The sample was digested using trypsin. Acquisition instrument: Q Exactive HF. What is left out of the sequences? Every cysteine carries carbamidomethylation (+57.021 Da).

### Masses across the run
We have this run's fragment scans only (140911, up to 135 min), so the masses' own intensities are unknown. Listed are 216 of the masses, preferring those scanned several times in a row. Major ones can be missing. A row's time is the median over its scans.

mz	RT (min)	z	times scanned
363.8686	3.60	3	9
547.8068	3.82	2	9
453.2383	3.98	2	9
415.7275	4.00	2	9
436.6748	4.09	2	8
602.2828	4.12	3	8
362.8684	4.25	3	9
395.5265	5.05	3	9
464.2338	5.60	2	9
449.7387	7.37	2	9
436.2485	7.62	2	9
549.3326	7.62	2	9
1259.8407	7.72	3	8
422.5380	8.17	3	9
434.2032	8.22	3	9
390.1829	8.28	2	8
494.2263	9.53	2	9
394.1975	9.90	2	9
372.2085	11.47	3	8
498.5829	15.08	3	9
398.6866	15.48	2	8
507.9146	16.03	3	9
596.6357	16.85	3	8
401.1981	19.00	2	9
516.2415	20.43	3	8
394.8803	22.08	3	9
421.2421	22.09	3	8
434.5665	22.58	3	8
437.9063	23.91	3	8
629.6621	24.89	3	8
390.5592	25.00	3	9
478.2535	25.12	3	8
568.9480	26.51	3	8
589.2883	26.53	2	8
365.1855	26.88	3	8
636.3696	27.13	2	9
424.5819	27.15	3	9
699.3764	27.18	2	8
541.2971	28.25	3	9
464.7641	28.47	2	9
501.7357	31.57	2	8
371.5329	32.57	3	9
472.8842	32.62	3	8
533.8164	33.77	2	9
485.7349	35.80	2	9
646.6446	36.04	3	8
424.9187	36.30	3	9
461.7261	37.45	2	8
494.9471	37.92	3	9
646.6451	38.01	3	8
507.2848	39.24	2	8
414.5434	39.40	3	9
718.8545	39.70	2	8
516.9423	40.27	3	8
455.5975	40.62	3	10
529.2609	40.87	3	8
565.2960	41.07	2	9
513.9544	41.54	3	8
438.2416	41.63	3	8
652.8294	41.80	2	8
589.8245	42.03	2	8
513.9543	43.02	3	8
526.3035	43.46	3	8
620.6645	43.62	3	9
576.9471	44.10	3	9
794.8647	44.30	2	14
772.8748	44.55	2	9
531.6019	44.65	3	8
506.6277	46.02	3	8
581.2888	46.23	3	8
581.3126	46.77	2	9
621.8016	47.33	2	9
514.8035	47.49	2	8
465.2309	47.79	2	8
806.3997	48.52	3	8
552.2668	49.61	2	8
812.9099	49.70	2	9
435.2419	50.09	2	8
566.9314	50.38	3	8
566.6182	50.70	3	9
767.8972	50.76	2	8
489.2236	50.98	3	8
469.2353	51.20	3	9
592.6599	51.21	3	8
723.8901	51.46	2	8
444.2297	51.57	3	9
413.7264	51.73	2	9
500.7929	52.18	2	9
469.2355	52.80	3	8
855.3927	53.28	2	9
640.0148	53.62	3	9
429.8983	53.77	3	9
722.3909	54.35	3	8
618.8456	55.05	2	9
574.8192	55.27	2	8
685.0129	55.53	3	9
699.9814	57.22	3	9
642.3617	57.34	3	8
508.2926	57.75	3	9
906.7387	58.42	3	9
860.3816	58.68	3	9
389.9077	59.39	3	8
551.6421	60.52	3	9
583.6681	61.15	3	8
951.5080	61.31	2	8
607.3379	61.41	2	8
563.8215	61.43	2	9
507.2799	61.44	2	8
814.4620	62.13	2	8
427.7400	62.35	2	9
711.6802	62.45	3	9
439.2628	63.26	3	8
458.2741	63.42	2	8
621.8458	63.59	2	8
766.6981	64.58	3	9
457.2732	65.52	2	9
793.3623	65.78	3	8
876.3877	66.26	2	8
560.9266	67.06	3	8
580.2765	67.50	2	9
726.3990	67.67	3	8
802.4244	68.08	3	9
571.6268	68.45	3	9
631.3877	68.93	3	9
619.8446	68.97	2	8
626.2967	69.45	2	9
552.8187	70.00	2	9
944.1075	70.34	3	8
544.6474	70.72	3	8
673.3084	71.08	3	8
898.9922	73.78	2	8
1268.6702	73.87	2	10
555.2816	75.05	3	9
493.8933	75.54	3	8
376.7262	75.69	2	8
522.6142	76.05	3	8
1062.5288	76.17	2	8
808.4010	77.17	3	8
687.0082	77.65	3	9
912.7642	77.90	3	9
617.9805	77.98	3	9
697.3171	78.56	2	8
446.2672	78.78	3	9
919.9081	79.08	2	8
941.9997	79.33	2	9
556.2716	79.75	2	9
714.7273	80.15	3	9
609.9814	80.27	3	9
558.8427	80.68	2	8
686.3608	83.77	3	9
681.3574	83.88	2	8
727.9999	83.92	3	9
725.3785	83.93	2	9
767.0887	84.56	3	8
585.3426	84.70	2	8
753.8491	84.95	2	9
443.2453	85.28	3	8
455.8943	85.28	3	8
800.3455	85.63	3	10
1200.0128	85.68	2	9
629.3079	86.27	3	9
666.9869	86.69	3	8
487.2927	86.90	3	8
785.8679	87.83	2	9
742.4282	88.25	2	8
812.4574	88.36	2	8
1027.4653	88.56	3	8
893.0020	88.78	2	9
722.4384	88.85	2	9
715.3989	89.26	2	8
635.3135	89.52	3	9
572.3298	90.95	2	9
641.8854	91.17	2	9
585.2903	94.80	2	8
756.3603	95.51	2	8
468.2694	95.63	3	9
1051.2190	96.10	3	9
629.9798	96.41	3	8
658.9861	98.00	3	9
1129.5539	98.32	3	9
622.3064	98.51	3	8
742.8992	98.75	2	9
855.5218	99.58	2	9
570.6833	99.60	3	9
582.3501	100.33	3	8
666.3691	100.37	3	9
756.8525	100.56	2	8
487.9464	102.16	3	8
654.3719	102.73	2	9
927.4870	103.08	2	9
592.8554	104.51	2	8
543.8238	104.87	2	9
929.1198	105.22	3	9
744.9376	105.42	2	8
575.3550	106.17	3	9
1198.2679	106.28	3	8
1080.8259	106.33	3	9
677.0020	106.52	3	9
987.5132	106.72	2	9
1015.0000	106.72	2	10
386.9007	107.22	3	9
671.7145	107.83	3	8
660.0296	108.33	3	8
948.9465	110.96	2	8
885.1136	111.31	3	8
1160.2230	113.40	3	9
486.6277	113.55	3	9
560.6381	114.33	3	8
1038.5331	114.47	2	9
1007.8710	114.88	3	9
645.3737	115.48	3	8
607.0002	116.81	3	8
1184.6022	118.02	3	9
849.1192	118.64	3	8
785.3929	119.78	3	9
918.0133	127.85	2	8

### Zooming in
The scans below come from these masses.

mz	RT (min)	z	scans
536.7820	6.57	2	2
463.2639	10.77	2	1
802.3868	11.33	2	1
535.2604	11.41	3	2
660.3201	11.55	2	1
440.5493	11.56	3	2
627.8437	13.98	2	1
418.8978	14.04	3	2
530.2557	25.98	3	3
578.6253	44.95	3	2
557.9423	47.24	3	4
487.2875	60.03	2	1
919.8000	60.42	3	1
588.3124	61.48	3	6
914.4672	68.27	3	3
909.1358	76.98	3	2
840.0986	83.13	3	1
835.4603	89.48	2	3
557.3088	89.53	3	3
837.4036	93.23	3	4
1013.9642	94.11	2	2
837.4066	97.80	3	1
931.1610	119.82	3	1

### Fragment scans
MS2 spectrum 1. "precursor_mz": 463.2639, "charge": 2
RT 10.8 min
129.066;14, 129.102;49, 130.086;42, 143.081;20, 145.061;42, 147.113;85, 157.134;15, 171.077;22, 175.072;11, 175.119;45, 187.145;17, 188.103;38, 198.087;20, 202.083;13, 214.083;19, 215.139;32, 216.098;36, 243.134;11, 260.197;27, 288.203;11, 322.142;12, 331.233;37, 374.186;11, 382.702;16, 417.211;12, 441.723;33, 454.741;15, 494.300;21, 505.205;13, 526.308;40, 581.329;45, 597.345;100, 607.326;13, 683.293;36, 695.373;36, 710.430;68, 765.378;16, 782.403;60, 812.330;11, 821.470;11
Peak labels:
175.119  y1
288.203  y2
526.308  y4
597.345  y5
710.430  y6
216.098  b2
198.087  b2-H2O
188.103  a2
Candidates: {"NTLATHLR": "99%"}

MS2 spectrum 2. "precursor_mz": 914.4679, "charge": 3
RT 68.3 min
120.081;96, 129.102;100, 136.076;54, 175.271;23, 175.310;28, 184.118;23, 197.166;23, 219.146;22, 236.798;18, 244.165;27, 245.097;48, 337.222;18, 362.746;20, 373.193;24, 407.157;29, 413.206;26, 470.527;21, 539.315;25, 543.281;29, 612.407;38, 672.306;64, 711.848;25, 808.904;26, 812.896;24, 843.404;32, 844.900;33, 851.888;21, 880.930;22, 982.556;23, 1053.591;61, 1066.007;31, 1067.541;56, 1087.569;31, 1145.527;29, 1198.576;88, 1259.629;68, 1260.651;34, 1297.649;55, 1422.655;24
Peak labels:
539.315  y4
1067.541  y9
1198.576  y10
1297.649  y11
844.900  y14²⁺
612.407  b6
982.556  b10
1053.591  b11
129.102  y1-H2O
120.081  imm. F
136.076  imm. Y
Candidates: {"KVIISAPSADAPM(ox)FVMGVNEEKYTK": "90%"}

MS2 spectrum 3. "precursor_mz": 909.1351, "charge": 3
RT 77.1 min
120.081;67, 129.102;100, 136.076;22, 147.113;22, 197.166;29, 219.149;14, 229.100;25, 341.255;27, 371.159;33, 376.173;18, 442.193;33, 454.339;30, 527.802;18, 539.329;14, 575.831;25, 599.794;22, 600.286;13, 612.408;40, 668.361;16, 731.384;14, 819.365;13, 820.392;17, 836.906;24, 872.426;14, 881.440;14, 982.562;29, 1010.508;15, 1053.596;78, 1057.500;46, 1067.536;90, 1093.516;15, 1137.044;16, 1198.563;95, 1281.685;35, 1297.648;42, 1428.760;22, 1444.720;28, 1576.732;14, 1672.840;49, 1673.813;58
Relative to scan 2, this peptide measures about 16.00 Da lighter. Recurring here: that scan's b6, b10, b11, y9, y10 and y11. Moved by the same mass, divided by the ion's charge: that scan's y14²⁺ to 836.906.
Peak labels:
147.113  y1
668.361  y5
1010.508  y8
1067.536  y9
1198.563  y10
599.794  y10²⁺
1297.648  y11
1444.720  y12
836.906  y14²⁺
872.426  y15²⁺
1057.500  y19²⁺
341.255  b3
454.339  b4
612.408  b6
982.562  b10
1053.596  b11
575.831  b12²⁺
1281.685  b13
1428.760  b14
129.102  y1-H2O
229.100  int PM
371.159  int PSAD
442.193  int PSADA
120.081  imm. F
136.076  imm. Y
Candidates: {"KVIISAPSADAPMFVMGVNEEKYTK": "99%"}

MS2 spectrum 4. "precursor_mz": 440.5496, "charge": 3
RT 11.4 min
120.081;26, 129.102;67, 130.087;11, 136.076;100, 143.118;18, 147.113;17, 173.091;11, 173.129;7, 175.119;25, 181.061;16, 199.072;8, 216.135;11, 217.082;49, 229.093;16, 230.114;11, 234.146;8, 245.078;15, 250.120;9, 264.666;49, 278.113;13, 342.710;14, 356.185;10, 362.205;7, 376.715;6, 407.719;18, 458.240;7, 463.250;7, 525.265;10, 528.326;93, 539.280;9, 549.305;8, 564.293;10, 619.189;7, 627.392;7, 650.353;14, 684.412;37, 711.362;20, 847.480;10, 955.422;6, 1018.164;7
Peak labels:
175.119  y1
528.326  y4
264.666  y4²⁺
627.392  y5
684.412  y6
342.710  y6²⁺
847.480  y7
245.078  b2
619.189  b5-NH3
217.082  a2
229.093  int NN
250.120  int NY-CO
278.113  int NY
136.076  imm. Y
Candidates: {"DENNYGVPQKR": "99%"}

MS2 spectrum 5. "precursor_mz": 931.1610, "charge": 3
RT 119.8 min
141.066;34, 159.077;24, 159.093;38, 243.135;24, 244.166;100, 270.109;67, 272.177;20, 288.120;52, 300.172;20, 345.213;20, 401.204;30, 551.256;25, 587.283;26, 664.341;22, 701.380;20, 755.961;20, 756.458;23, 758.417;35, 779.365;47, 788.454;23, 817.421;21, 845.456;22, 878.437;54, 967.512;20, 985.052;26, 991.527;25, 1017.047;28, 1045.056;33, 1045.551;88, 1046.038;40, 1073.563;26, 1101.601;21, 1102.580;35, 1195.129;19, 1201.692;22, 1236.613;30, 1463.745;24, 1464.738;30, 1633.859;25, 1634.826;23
Peak labels:
244.166  y2
345.213  y3
701.380  y6
1073.563  y9
1236.613  y10
1463.745  y12
1633.859  y14
817.421  y14²⁺
1045.056  y19²⁺
1101.601  y20²⁺
159.077  b2
288.120  b3
401.204  b4
587.283  b5
141.066  b2-H2O
270.109  b3-H2O
243.135  int EL
272.177  int LW-CO
300.172  int LW
159.093  imm. W
1045.551  y19²⁺+i
1464.738  y12+i
Candidates: {"GTELWLGVDALGLNIYEKDDQLTPK with an M+3 precursor": "90%"}

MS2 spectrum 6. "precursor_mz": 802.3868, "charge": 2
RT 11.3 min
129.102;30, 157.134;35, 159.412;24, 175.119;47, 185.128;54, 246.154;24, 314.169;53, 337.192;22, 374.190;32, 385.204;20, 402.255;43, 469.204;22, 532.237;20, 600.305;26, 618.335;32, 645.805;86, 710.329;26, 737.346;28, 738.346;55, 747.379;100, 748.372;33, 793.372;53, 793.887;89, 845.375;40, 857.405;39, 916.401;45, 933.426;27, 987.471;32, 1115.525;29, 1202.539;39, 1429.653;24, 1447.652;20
Peak labels:
175.119  y1
246.154  y2
402.255  y3
618.335  y5
747.379  y6
933.426  y8
645.805  y12²⁺
710.329  y13²⁺
185.128  b2
314.169  b3
385.204  b4
600.305  b6
857.405  b9
1202.539  b12
1429.653  b14
845.375  y7-NH3
916.401  y8-NH3
1115.525  y10-NH3
737.346  y14-NH3²⁺
157.134  a2
793.372  precursor-H2O²⁺
793.887  precursor-NH3²⁺
Candidates: {"LAEASQAADESERAR": "99%"}

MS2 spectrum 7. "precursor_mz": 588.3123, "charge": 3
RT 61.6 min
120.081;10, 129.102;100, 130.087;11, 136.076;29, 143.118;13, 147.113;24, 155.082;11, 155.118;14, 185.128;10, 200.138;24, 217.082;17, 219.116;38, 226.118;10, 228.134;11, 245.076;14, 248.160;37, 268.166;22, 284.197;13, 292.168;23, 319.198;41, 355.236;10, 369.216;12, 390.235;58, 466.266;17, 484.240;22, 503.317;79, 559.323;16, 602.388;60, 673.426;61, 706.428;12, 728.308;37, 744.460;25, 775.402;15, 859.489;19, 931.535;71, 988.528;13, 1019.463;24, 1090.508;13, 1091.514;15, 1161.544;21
Peak labels:
147.113  y1
744.460  y8
859.489  y9
988.528  y10
292.168  b2
559.323  b5
775.402  b7
1019.463  b9
129.102  y1-H2O
130.087  y1-NH3
136.076  imm. Y
Candidates: {"KYPGLTDEDIAALAASK": "80%", "KYPGLTDEDAIALAASK": "10%"}

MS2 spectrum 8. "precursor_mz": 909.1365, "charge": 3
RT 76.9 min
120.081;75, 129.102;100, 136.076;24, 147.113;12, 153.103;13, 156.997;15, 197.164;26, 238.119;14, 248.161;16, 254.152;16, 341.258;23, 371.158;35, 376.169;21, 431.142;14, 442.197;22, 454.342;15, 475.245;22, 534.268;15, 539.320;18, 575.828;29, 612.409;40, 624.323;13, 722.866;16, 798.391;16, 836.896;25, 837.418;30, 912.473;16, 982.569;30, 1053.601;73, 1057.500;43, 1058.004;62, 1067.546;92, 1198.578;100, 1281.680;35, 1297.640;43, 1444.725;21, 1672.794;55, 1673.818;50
The same precursor as scan 3 and at about the same time. The peaks in common include scan 3's b13, y1, y9, y10, y11, y12, y14²⁺ and y19²⁺.
Peak labels:
147.113  y1
248.161  y2
539.320  y4
1067.546  y9
534.268  y9²⁺
1198.578  y10
1297.640  y11
1444.725  y12
722.866  y12²⁺
1672.794  y14
836.896  y14²⁺
1057.500  y19²⁺
341.258  b3
454.342  b4
612.409  b6
982.569  b10
1053.601  b11
575.828  b12²⁺
1281.680  b13
129.102  y1-H2O
371.158  int PSAD
376.169  int PMF
442.197  int PSADA
120.081  imm. F
136.076  imm. Y
1058.004  y19²⁺+i
Candidates: {"KVIISAPSADAPMFVMGVNEEKYTK": "99%"}

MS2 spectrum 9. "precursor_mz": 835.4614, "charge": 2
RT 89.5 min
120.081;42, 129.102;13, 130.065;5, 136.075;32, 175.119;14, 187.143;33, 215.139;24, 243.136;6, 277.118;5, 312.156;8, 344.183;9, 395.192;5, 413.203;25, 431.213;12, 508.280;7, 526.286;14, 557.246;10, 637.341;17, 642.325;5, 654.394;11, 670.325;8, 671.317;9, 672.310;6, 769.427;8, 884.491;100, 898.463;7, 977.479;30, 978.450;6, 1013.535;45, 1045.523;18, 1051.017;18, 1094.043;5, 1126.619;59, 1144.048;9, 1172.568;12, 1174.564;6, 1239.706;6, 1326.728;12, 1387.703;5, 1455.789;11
Peak labels:
175.119  y1
884.491  y8
1013.535  y9
1126.619  y10
1239.706  y11
1326.728  y12
1455.789  y13
215.139  b2
344.183  b3
431.213  b4
769.427  y7-H2O
413.203  b4-H2O
526.286  b5-H2O
187.143  a2
243.136  int IE
Candidates: {"TIESILEPVAQQVSR": "99%"}

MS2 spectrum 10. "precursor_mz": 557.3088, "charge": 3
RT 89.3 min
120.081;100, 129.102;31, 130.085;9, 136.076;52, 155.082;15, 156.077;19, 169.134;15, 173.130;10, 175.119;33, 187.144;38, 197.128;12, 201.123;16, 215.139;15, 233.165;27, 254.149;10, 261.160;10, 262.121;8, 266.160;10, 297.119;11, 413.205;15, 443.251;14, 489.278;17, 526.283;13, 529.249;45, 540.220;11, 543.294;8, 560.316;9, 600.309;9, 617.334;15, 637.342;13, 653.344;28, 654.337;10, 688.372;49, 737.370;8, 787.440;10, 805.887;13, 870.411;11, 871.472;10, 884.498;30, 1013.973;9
Same neutral mass as scan 9, in a different charge state and at about the same time. Shared peaks include that scan's b2, y1 and y8.
Peak labels:
175.119  y1
489.278  y4
617.334  y5
688.372  y6
787.440  y7
884.498  y8
215.139  b2
600.309  y5-NH3
197.128  b2-H2O
413.205  b4-H2O
526.283  b5-H2O
187.144  a2
443.251  int IESI
Candidates: {"TIESILEPVAQQVSR": "99%"}

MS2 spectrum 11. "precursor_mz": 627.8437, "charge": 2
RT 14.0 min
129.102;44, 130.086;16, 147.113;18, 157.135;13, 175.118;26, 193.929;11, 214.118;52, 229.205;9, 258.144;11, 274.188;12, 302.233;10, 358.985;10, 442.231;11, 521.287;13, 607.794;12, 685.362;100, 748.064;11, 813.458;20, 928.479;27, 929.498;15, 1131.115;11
Peak labels:
175.118  y1
274.188  y2
685.362  y6
813.458  y7
928.479  y8
521.287  y9²⁺
214.118  b2
442.231  b4
Candidates: {"VNLDKPQGEVR": "99%"}

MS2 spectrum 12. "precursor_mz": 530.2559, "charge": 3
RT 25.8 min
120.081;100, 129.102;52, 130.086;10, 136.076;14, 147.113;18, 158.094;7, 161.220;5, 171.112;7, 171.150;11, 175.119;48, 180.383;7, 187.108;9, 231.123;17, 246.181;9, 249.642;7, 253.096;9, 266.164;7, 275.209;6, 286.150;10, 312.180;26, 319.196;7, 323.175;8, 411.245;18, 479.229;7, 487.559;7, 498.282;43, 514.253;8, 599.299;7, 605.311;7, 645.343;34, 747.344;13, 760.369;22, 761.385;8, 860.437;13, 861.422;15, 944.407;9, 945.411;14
Peak labels:
175.119  y1
312.180  y2
411.245  y3
498.282  y4
249.642  y4²⁺
645.343  y5
323.175  y5²⁺
760.369  y6
861.422  y7
487.559  y12³⁺
266.164  b2
599.299  b5
944.407  b8
158.094  y1-NH3
187.108  int SV
120.081  imm. F
Candidates: {"KHDAFETDFSVHR": "99%"}

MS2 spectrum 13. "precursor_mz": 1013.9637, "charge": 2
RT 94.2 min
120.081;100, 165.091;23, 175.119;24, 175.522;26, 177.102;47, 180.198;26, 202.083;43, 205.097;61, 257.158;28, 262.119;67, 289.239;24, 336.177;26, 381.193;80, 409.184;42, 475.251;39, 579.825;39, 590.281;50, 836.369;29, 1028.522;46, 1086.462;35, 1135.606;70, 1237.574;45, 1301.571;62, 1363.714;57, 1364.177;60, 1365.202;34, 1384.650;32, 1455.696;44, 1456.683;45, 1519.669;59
Peak labels:
475.251  y4
590.281  y5
836.369  y7
1086.462  y9
1301.571  y11
1519.669  y13
205.097  b2
262.119  b3
409.184  b4
257.158  y2-H2O
1237.574  y11-CH4SO
177.102  a2
381.193  a4
120.081  imm. F
Candidates: {"GFGFVAFSQSYM(ox)VDEAQK": "99%"}

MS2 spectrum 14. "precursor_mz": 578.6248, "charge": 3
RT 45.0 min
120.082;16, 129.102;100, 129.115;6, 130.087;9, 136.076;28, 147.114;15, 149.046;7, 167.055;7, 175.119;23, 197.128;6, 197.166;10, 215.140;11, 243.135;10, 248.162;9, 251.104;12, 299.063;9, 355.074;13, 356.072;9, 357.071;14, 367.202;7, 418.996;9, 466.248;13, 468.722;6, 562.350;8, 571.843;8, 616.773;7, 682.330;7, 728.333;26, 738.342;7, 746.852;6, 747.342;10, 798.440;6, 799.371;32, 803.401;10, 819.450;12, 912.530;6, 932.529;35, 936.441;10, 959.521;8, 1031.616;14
Peak labels:
175.119  y1
466.248  y3
728.333  y5
799.371  y6
936.441  y7
468.722  y7²⁺
682.330  y11²⁺
746.852  y12²⁺
803.401  y13²⁺
798.440  b7
616.773  y10-H2O²⁺
738.342  y12-NH3²⁺
120.082  imm. F
129.115  imm. R
136.076  imm. Y
Candidates: {"KLELEANHAFDQYR": "99%"}

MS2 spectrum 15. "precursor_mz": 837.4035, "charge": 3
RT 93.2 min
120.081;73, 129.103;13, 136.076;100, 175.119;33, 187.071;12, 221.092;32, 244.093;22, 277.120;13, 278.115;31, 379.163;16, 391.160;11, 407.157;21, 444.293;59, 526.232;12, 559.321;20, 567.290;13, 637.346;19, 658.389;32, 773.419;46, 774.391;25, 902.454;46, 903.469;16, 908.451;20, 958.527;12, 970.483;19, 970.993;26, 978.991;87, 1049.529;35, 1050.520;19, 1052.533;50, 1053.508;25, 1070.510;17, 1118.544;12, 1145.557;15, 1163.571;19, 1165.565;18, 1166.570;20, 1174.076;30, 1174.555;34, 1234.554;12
Peak labels:
175.119  y1
444.293  y4
559.321  y5
658.389  y6
773.419  y7
902.454  y8
1049.529  y9
978.991  y17²⁺
1052.533  y18²⁺
1145.557  y20²⁺
1174.076  y21²⁺
221.092  b2
278.115  b3
407.157  b4
1234.554  b11
970.483  y17-NH3²⁺
1165.565  y21-NH3²⁺
379.163  a4
187.071  int GE
244.093  int GGE
277.120  int EF
391.160  int GGEF
567.290  int PTRPD
120.081  imm. F
136.076  imm. Y
970.993  y17-NH3²⁺+i
Candidates: {"YGGEFPTRPDNARFEDVDGIVR": "99%"}

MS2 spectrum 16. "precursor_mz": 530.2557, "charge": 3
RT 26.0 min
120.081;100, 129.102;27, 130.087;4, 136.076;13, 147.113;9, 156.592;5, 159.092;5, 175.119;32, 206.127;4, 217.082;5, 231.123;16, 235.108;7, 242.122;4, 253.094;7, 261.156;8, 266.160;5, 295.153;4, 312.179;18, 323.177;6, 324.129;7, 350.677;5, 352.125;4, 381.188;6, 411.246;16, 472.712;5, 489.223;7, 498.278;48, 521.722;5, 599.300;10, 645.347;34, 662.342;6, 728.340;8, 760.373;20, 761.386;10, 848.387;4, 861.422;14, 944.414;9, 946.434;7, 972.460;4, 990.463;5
Same precursor as scan 12 and at about the same time. Shared peaks include that scan's y1, y2, y3, y4, y5, y5²⁺, y6 and y7.
Peak labels:
175.119  y1
312.179  y2
156.592  y2²⁺
411.246  y3
206.127  y3²⁺
498.278  y4
645.347  y5
323.177  y5²⁺
760.373  y6
861.422  y7
990.463  y8
266.160  b2
381.188  b3
599.300  b5
728.340  b6
944.414  b8
472.712  b8²⁺
295.153  y2-NH3
972.460  y8-H2O
217.082  int TD
235.108  int FS
253.094  int HD
324.129  int HDA
120.081  imm. F
Candidates: {"KHDAFETDFSVHR": "99%"}

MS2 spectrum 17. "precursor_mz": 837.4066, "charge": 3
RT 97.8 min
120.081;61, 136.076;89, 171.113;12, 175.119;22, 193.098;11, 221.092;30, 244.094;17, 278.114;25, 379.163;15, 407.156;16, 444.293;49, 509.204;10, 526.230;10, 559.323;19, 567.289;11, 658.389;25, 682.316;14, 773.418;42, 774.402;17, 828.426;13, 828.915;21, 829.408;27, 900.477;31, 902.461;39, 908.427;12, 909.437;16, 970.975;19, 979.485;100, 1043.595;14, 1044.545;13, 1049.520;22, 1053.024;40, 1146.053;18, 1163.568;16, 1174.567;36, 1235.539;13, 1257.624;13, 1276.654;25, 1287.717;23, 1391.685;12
The same precursor as scan 15, but 5 min later. The peaks in common include that scan's b4, y1, y4, y5, y6, y7, y8 and y9.
Peak labels:
175.119  y1
444.293  y4
559.323  y5
658.389  y6
773.418  y7
902.461  y8
1049.520  y9
1276.654  y11
221.092  b2
278.114  b3
407.156  b4
908.427  b8
193.098  a2
379.163  a4
171.113  int GI
244.094  int GGE
567.289  int PTRPD
120.081  imm. F
136.076  imm. Y
Candidates: {"YGGEFPTRPDNARFEDVDGIVR": "99%"}

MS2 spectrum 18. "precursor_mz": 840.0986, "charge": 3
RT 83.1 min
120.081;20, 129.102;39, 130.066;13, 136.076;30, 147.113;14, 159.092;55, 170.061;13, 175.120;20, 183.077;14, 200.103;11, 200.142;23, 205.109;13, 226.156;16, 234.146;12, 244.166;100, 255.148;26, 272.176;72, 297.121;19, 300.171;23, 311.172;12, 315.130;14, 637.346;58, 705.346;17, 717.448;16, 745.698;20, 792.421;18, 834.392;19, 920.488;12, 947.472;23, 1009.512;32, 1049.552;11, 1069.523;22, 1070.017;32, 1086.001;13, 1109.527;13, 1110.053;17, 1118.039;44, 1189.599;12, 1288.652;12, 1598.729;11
Peak labels: none made
Candidates: unknown

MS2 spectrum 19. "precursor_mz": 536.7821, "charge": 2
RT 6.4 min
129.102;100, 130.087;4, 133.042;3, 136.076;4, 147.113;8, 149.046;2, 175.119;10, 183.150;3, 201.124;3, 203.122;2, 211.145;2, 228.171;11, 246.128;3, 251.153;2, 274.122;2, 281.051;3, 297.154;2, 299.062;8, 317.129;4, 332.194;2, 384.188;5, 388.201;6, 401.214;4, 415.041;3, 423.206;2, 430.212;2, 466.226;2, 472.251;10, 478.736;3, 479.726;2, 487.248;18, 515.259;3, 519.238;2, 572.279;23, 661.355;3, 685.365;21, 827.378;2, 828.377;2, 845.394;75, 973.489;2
Peak labels:
175.119  y1
401.214  y3
515.259  y4
572.279  y5
685.365  y6
845.394  y7
973.489  y8
487.248  y8²⁺
228.171  b2
388.201  b3
384.188  y3-NH3
827.378  y7-H2O
478.736  y8-NH3²⁺
211.145  b2-NH3
246.128  int CL-CO
274.122  int CL
133.042  imm. C(cam)
828.377  y7-H2O+i
Candidates: {"VKCLGNPER": "99%"}

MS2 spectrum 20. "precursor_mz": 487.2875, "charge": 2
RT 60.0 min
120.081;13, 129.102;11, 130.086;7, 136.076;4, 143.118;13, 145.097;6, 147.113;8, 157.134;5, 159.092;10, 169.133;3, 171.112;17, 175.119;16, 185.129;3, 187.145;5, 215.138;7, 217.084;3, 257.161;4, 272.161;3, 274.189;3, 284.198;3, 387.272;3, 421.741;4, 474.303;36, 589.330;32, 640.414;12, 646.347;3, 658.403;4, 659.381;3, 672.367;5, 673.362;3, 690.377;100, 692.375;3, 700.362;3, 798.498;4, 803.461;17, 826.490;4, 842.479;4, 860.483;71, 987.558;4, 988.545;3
Peak labels:
175.119  y1
274.189  y2
387.272  y3
474.303  y4
589.330  y5
690.377  y6
803.461  y7
860.483  y8
171.112  b2
284.198  b3
257.161  y2-NH3
672.367  y6-H2O
842.479  y8-H2O
421.741  y8-H2O²⁺
143.118  a2
187.145  int IT-CO
215.138  int IT
217.084  int TD
272.161  int GIT
Candidates: {"LGITDSLVR": "99%"}

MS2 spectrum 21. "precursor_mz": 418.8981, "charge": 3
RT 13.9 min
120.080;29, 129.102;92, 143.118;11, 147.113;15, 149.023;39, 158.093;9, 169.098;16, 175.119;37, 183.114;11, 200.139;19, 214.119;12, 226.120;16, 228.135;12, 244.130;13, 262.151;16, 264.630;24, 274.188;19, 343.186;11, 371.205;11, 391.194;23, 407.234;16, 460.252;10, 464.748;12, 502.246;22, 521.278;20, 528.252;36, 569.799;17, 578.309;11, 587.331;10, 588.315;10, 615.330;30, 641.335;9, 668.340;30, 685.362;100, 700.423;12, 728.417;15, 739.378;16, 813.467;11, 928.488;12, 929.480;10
The same neutral mass as scan 11, in a different charge state and at about the same time. Recurring here: that scan's b2, y1, y2, y6, y7 and y8.
Peak labels:
175.119  y1
274.188  y2
460.252  y4
588.315  y5
685.362  y6
343.186  y6²⁺
813.467  y7
407.234  y7²⁺
928.488  y8
464.748  y8²⁺
578.309  y10²⁺
214.119  b2
158.093  y1-NH3
668.340  y6-NH3
569.799  y10-NH3²⁺
Candidates: {"VNLDKPQGEVR": "99%"}
Likely co-fragmented peptide: VRDMIIHESR (3+, m/z 419.22): y2 262.151, b3 371.205, y3 391.194, b4 502.246, y4 528.252, b5 615.330, y5 641.335, b6 728.417

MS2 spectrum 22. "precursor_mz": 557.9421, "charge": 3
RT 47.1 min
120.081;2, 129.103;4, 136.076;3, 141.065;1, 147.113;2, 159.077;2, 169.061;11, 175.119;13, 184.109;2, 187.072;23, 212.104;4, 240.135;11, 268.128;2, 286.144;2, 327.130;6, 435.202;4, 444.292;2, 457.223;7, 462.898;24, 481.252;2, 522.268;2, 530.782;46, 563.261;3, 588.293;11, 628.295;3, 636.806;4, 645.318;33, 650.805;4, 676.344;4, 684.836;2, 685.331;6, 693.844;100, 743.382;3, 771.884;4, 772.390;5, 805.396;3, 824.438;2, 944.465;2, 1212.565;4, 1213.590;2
Peak labels:
175.119  y1
435.202  y3
563.261  y4
676.344  y5
805.396  y6
481.252  y7²⁺
530.782  y8²⁺
588.293  y9²⁺
684.836  b12²⁺
944.465  y7-NH3
522.268  y8-NH3²⁺
Candidates: {"DGVPQDVRELQMER": "99%"}

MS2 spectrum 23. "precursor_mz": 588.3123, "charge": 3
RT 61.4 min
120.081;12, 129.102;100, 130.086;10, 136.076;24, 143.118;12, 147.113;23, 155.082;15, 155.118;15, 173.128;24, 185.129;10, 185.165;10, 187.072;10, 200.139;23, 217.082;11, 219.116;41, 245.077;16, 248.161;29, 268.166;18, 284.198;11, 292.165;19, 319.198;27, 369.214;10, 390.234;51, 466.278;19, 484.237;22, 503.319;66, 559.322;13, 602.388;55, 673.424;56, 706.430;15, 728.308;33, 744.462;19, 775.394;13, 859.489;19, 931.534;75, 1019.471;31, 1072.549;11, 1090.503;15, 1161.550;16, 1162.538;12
Peak labels:
147.113  y1
744.462  y8
859.489  y9
292.165  b2
559.322  b5
775.394  b7
1019.471  b9
129.102  y1-H2O
130.086  y1-NH3
136.076  imm. Y
Candidates: {"KYPGLTDEDIAALAASK": "75%", "KYPGLTDEDAIALAASK": "10%"}

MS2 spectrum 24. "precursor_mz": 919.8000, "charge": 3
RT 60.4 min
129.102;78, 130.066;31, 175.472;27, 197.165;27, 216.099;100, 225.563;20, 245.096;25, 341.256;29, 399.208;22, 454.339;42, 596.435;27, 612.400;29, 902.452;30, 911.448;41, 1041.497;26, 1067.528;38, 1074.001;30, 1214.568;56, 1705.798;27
Relative to scan 2, this peptide measures about 16.00 Da heavier. The peaks in common include scan 2's b6 and y9. Moved by the same mass: scan 2's y10 to 1214.568.
Peak labels:
399.208  y6²⁺
911.448  y7
1067.528  y9
1214.568  y10
341.256  b3
454.339  b4
612.400  b6
129.102  y1-H2O
Candidates: {"KVIISAPSADAPM(ox)FVM(ox)GVNEEKYTK": "90%"}

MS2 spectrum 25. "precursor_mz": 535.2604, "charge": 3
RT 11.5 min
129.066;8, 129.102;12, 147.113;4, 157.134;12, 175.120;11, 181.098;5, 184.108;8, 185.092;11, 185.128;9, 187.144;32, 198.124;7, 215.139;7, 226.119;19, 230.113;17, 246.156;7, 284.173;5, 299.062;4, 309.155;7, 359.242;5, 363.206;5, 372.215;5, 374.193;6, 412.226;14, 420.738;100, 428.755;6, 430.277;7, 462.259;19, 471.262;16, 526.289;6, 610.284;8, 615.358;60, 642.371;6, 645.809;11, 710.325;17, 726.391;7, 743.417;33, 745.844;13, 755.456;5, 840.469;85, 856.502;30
The same neutral mass as scan 6, in a different charge state and at about the same time. Shared peaks include scan 6's b2, y1, y2, y12²⁺ and y13²⁺.
Peak labels:
175.120  y1
246.156  y2
374.193  y6²⁺
610.284  y11²⁺
645.809  y12²⁺
710.325  y13²⁺
745.844  y14²⁺
185.128  b2
157.134  a2
Candidates: {"LAEASQAADESERAR": "90%"}

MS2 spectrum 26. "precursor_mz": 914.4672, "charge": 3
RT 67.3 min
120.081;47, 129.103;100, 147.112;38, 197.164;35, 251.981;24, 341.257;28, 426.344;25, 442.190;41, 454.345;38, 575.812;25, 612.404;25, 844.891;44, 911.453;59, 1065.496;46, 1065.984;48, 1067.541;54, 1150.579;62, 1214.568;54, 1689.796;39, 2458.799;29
Same precursor as scan 2. A modification may sit on another residue here, which would move the fragments between the two sites. Shared peaks include scan 2's b6, y9 and y14²⁺.
Peak labels:
147.112  y1
911.453  y7
1067.541  y9
1214.568  y10
844.891  y14²⁺
1065.496  y19²⁺
341.257  b3
454.345  b4
612.404  b6
129.103  y1-H2O
1150.579  y10-CH4SO
426.344  a4
442.190  int PSADA
120.081  imm. F
Candidates: {"KVIISAPSADAPMFVM(ox)GVNEEKYTK": "90%"}

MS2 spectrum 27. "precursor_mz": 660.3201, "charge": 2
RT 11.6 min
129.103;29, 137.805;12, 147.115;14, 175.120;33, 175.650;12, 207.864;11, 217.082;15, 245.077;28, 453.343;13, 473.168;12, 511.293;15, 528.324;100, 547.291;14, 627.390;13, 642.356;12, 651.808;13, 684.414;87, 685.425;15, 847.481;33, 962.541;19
Same neutral mass as scan 4, at another charge and at about the same time. The peaks in common include scan 4's b2, y1, y4, y5, y6 and y7.
Peak labels:
175.120  y1
528.324  y4
627.390  y5
684.414  y6
847.481  y7
245.077  b2
473.168  b4
511.293  y4-NH3
217.082  a2
651.808  precursor-NH3²⁺
Candidates: {"DENNYGVPQKR": "99%"}

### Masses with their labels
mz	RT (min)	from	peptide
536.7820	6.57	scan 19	VKCLGNPER
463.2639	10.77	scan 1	NTLATHLR
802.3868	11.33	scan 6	LAEASQAADESERAR
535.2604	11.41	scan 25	LAEASQAADESERAR
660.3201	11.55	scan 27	DENNYGVPQKR
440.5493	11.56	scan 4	DENNYGVPQKR
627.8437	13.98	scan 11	VNLDKPQGEVR
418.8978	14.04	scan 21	VNLDKPQGEVR
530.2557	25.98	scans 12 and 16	KHDAFETDFSVHR
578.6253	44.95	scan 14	KLELEANHAFDQYR
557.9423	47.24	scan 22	DGVPQDVRELQMER
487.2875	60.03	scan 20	LGITDSLVR
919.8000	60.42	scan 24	KVIISAPSADAPM(ox)FVM(ox)GVNEEKYTK
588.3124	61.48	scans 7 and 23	KYPGLTDEDIAALAASK (uncertain)
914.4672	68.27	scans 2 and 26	KVIISAPSADAPM(ox)FVMGVNEEKYTK
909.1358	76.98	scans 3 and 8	KVIISAPSADAPMFVMGVNEEKYTK
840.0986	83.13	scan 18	unlabelled
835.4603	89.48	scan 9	TIESILEPVAQQVSR
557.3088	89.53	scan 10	TIESILEPVAQQVSR
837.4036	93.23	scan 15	YGGEFPTRPDNARFEDVDGIVR
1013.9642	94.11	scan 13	GFGFVAFSQSYM(ox)VDEAQK
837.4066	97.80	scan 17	YGGEFPTRPDNARFEDVDGIVR
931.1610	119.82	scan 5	GTELWLGVDALGLNIYEKDDQLTPK with an M+3 precursor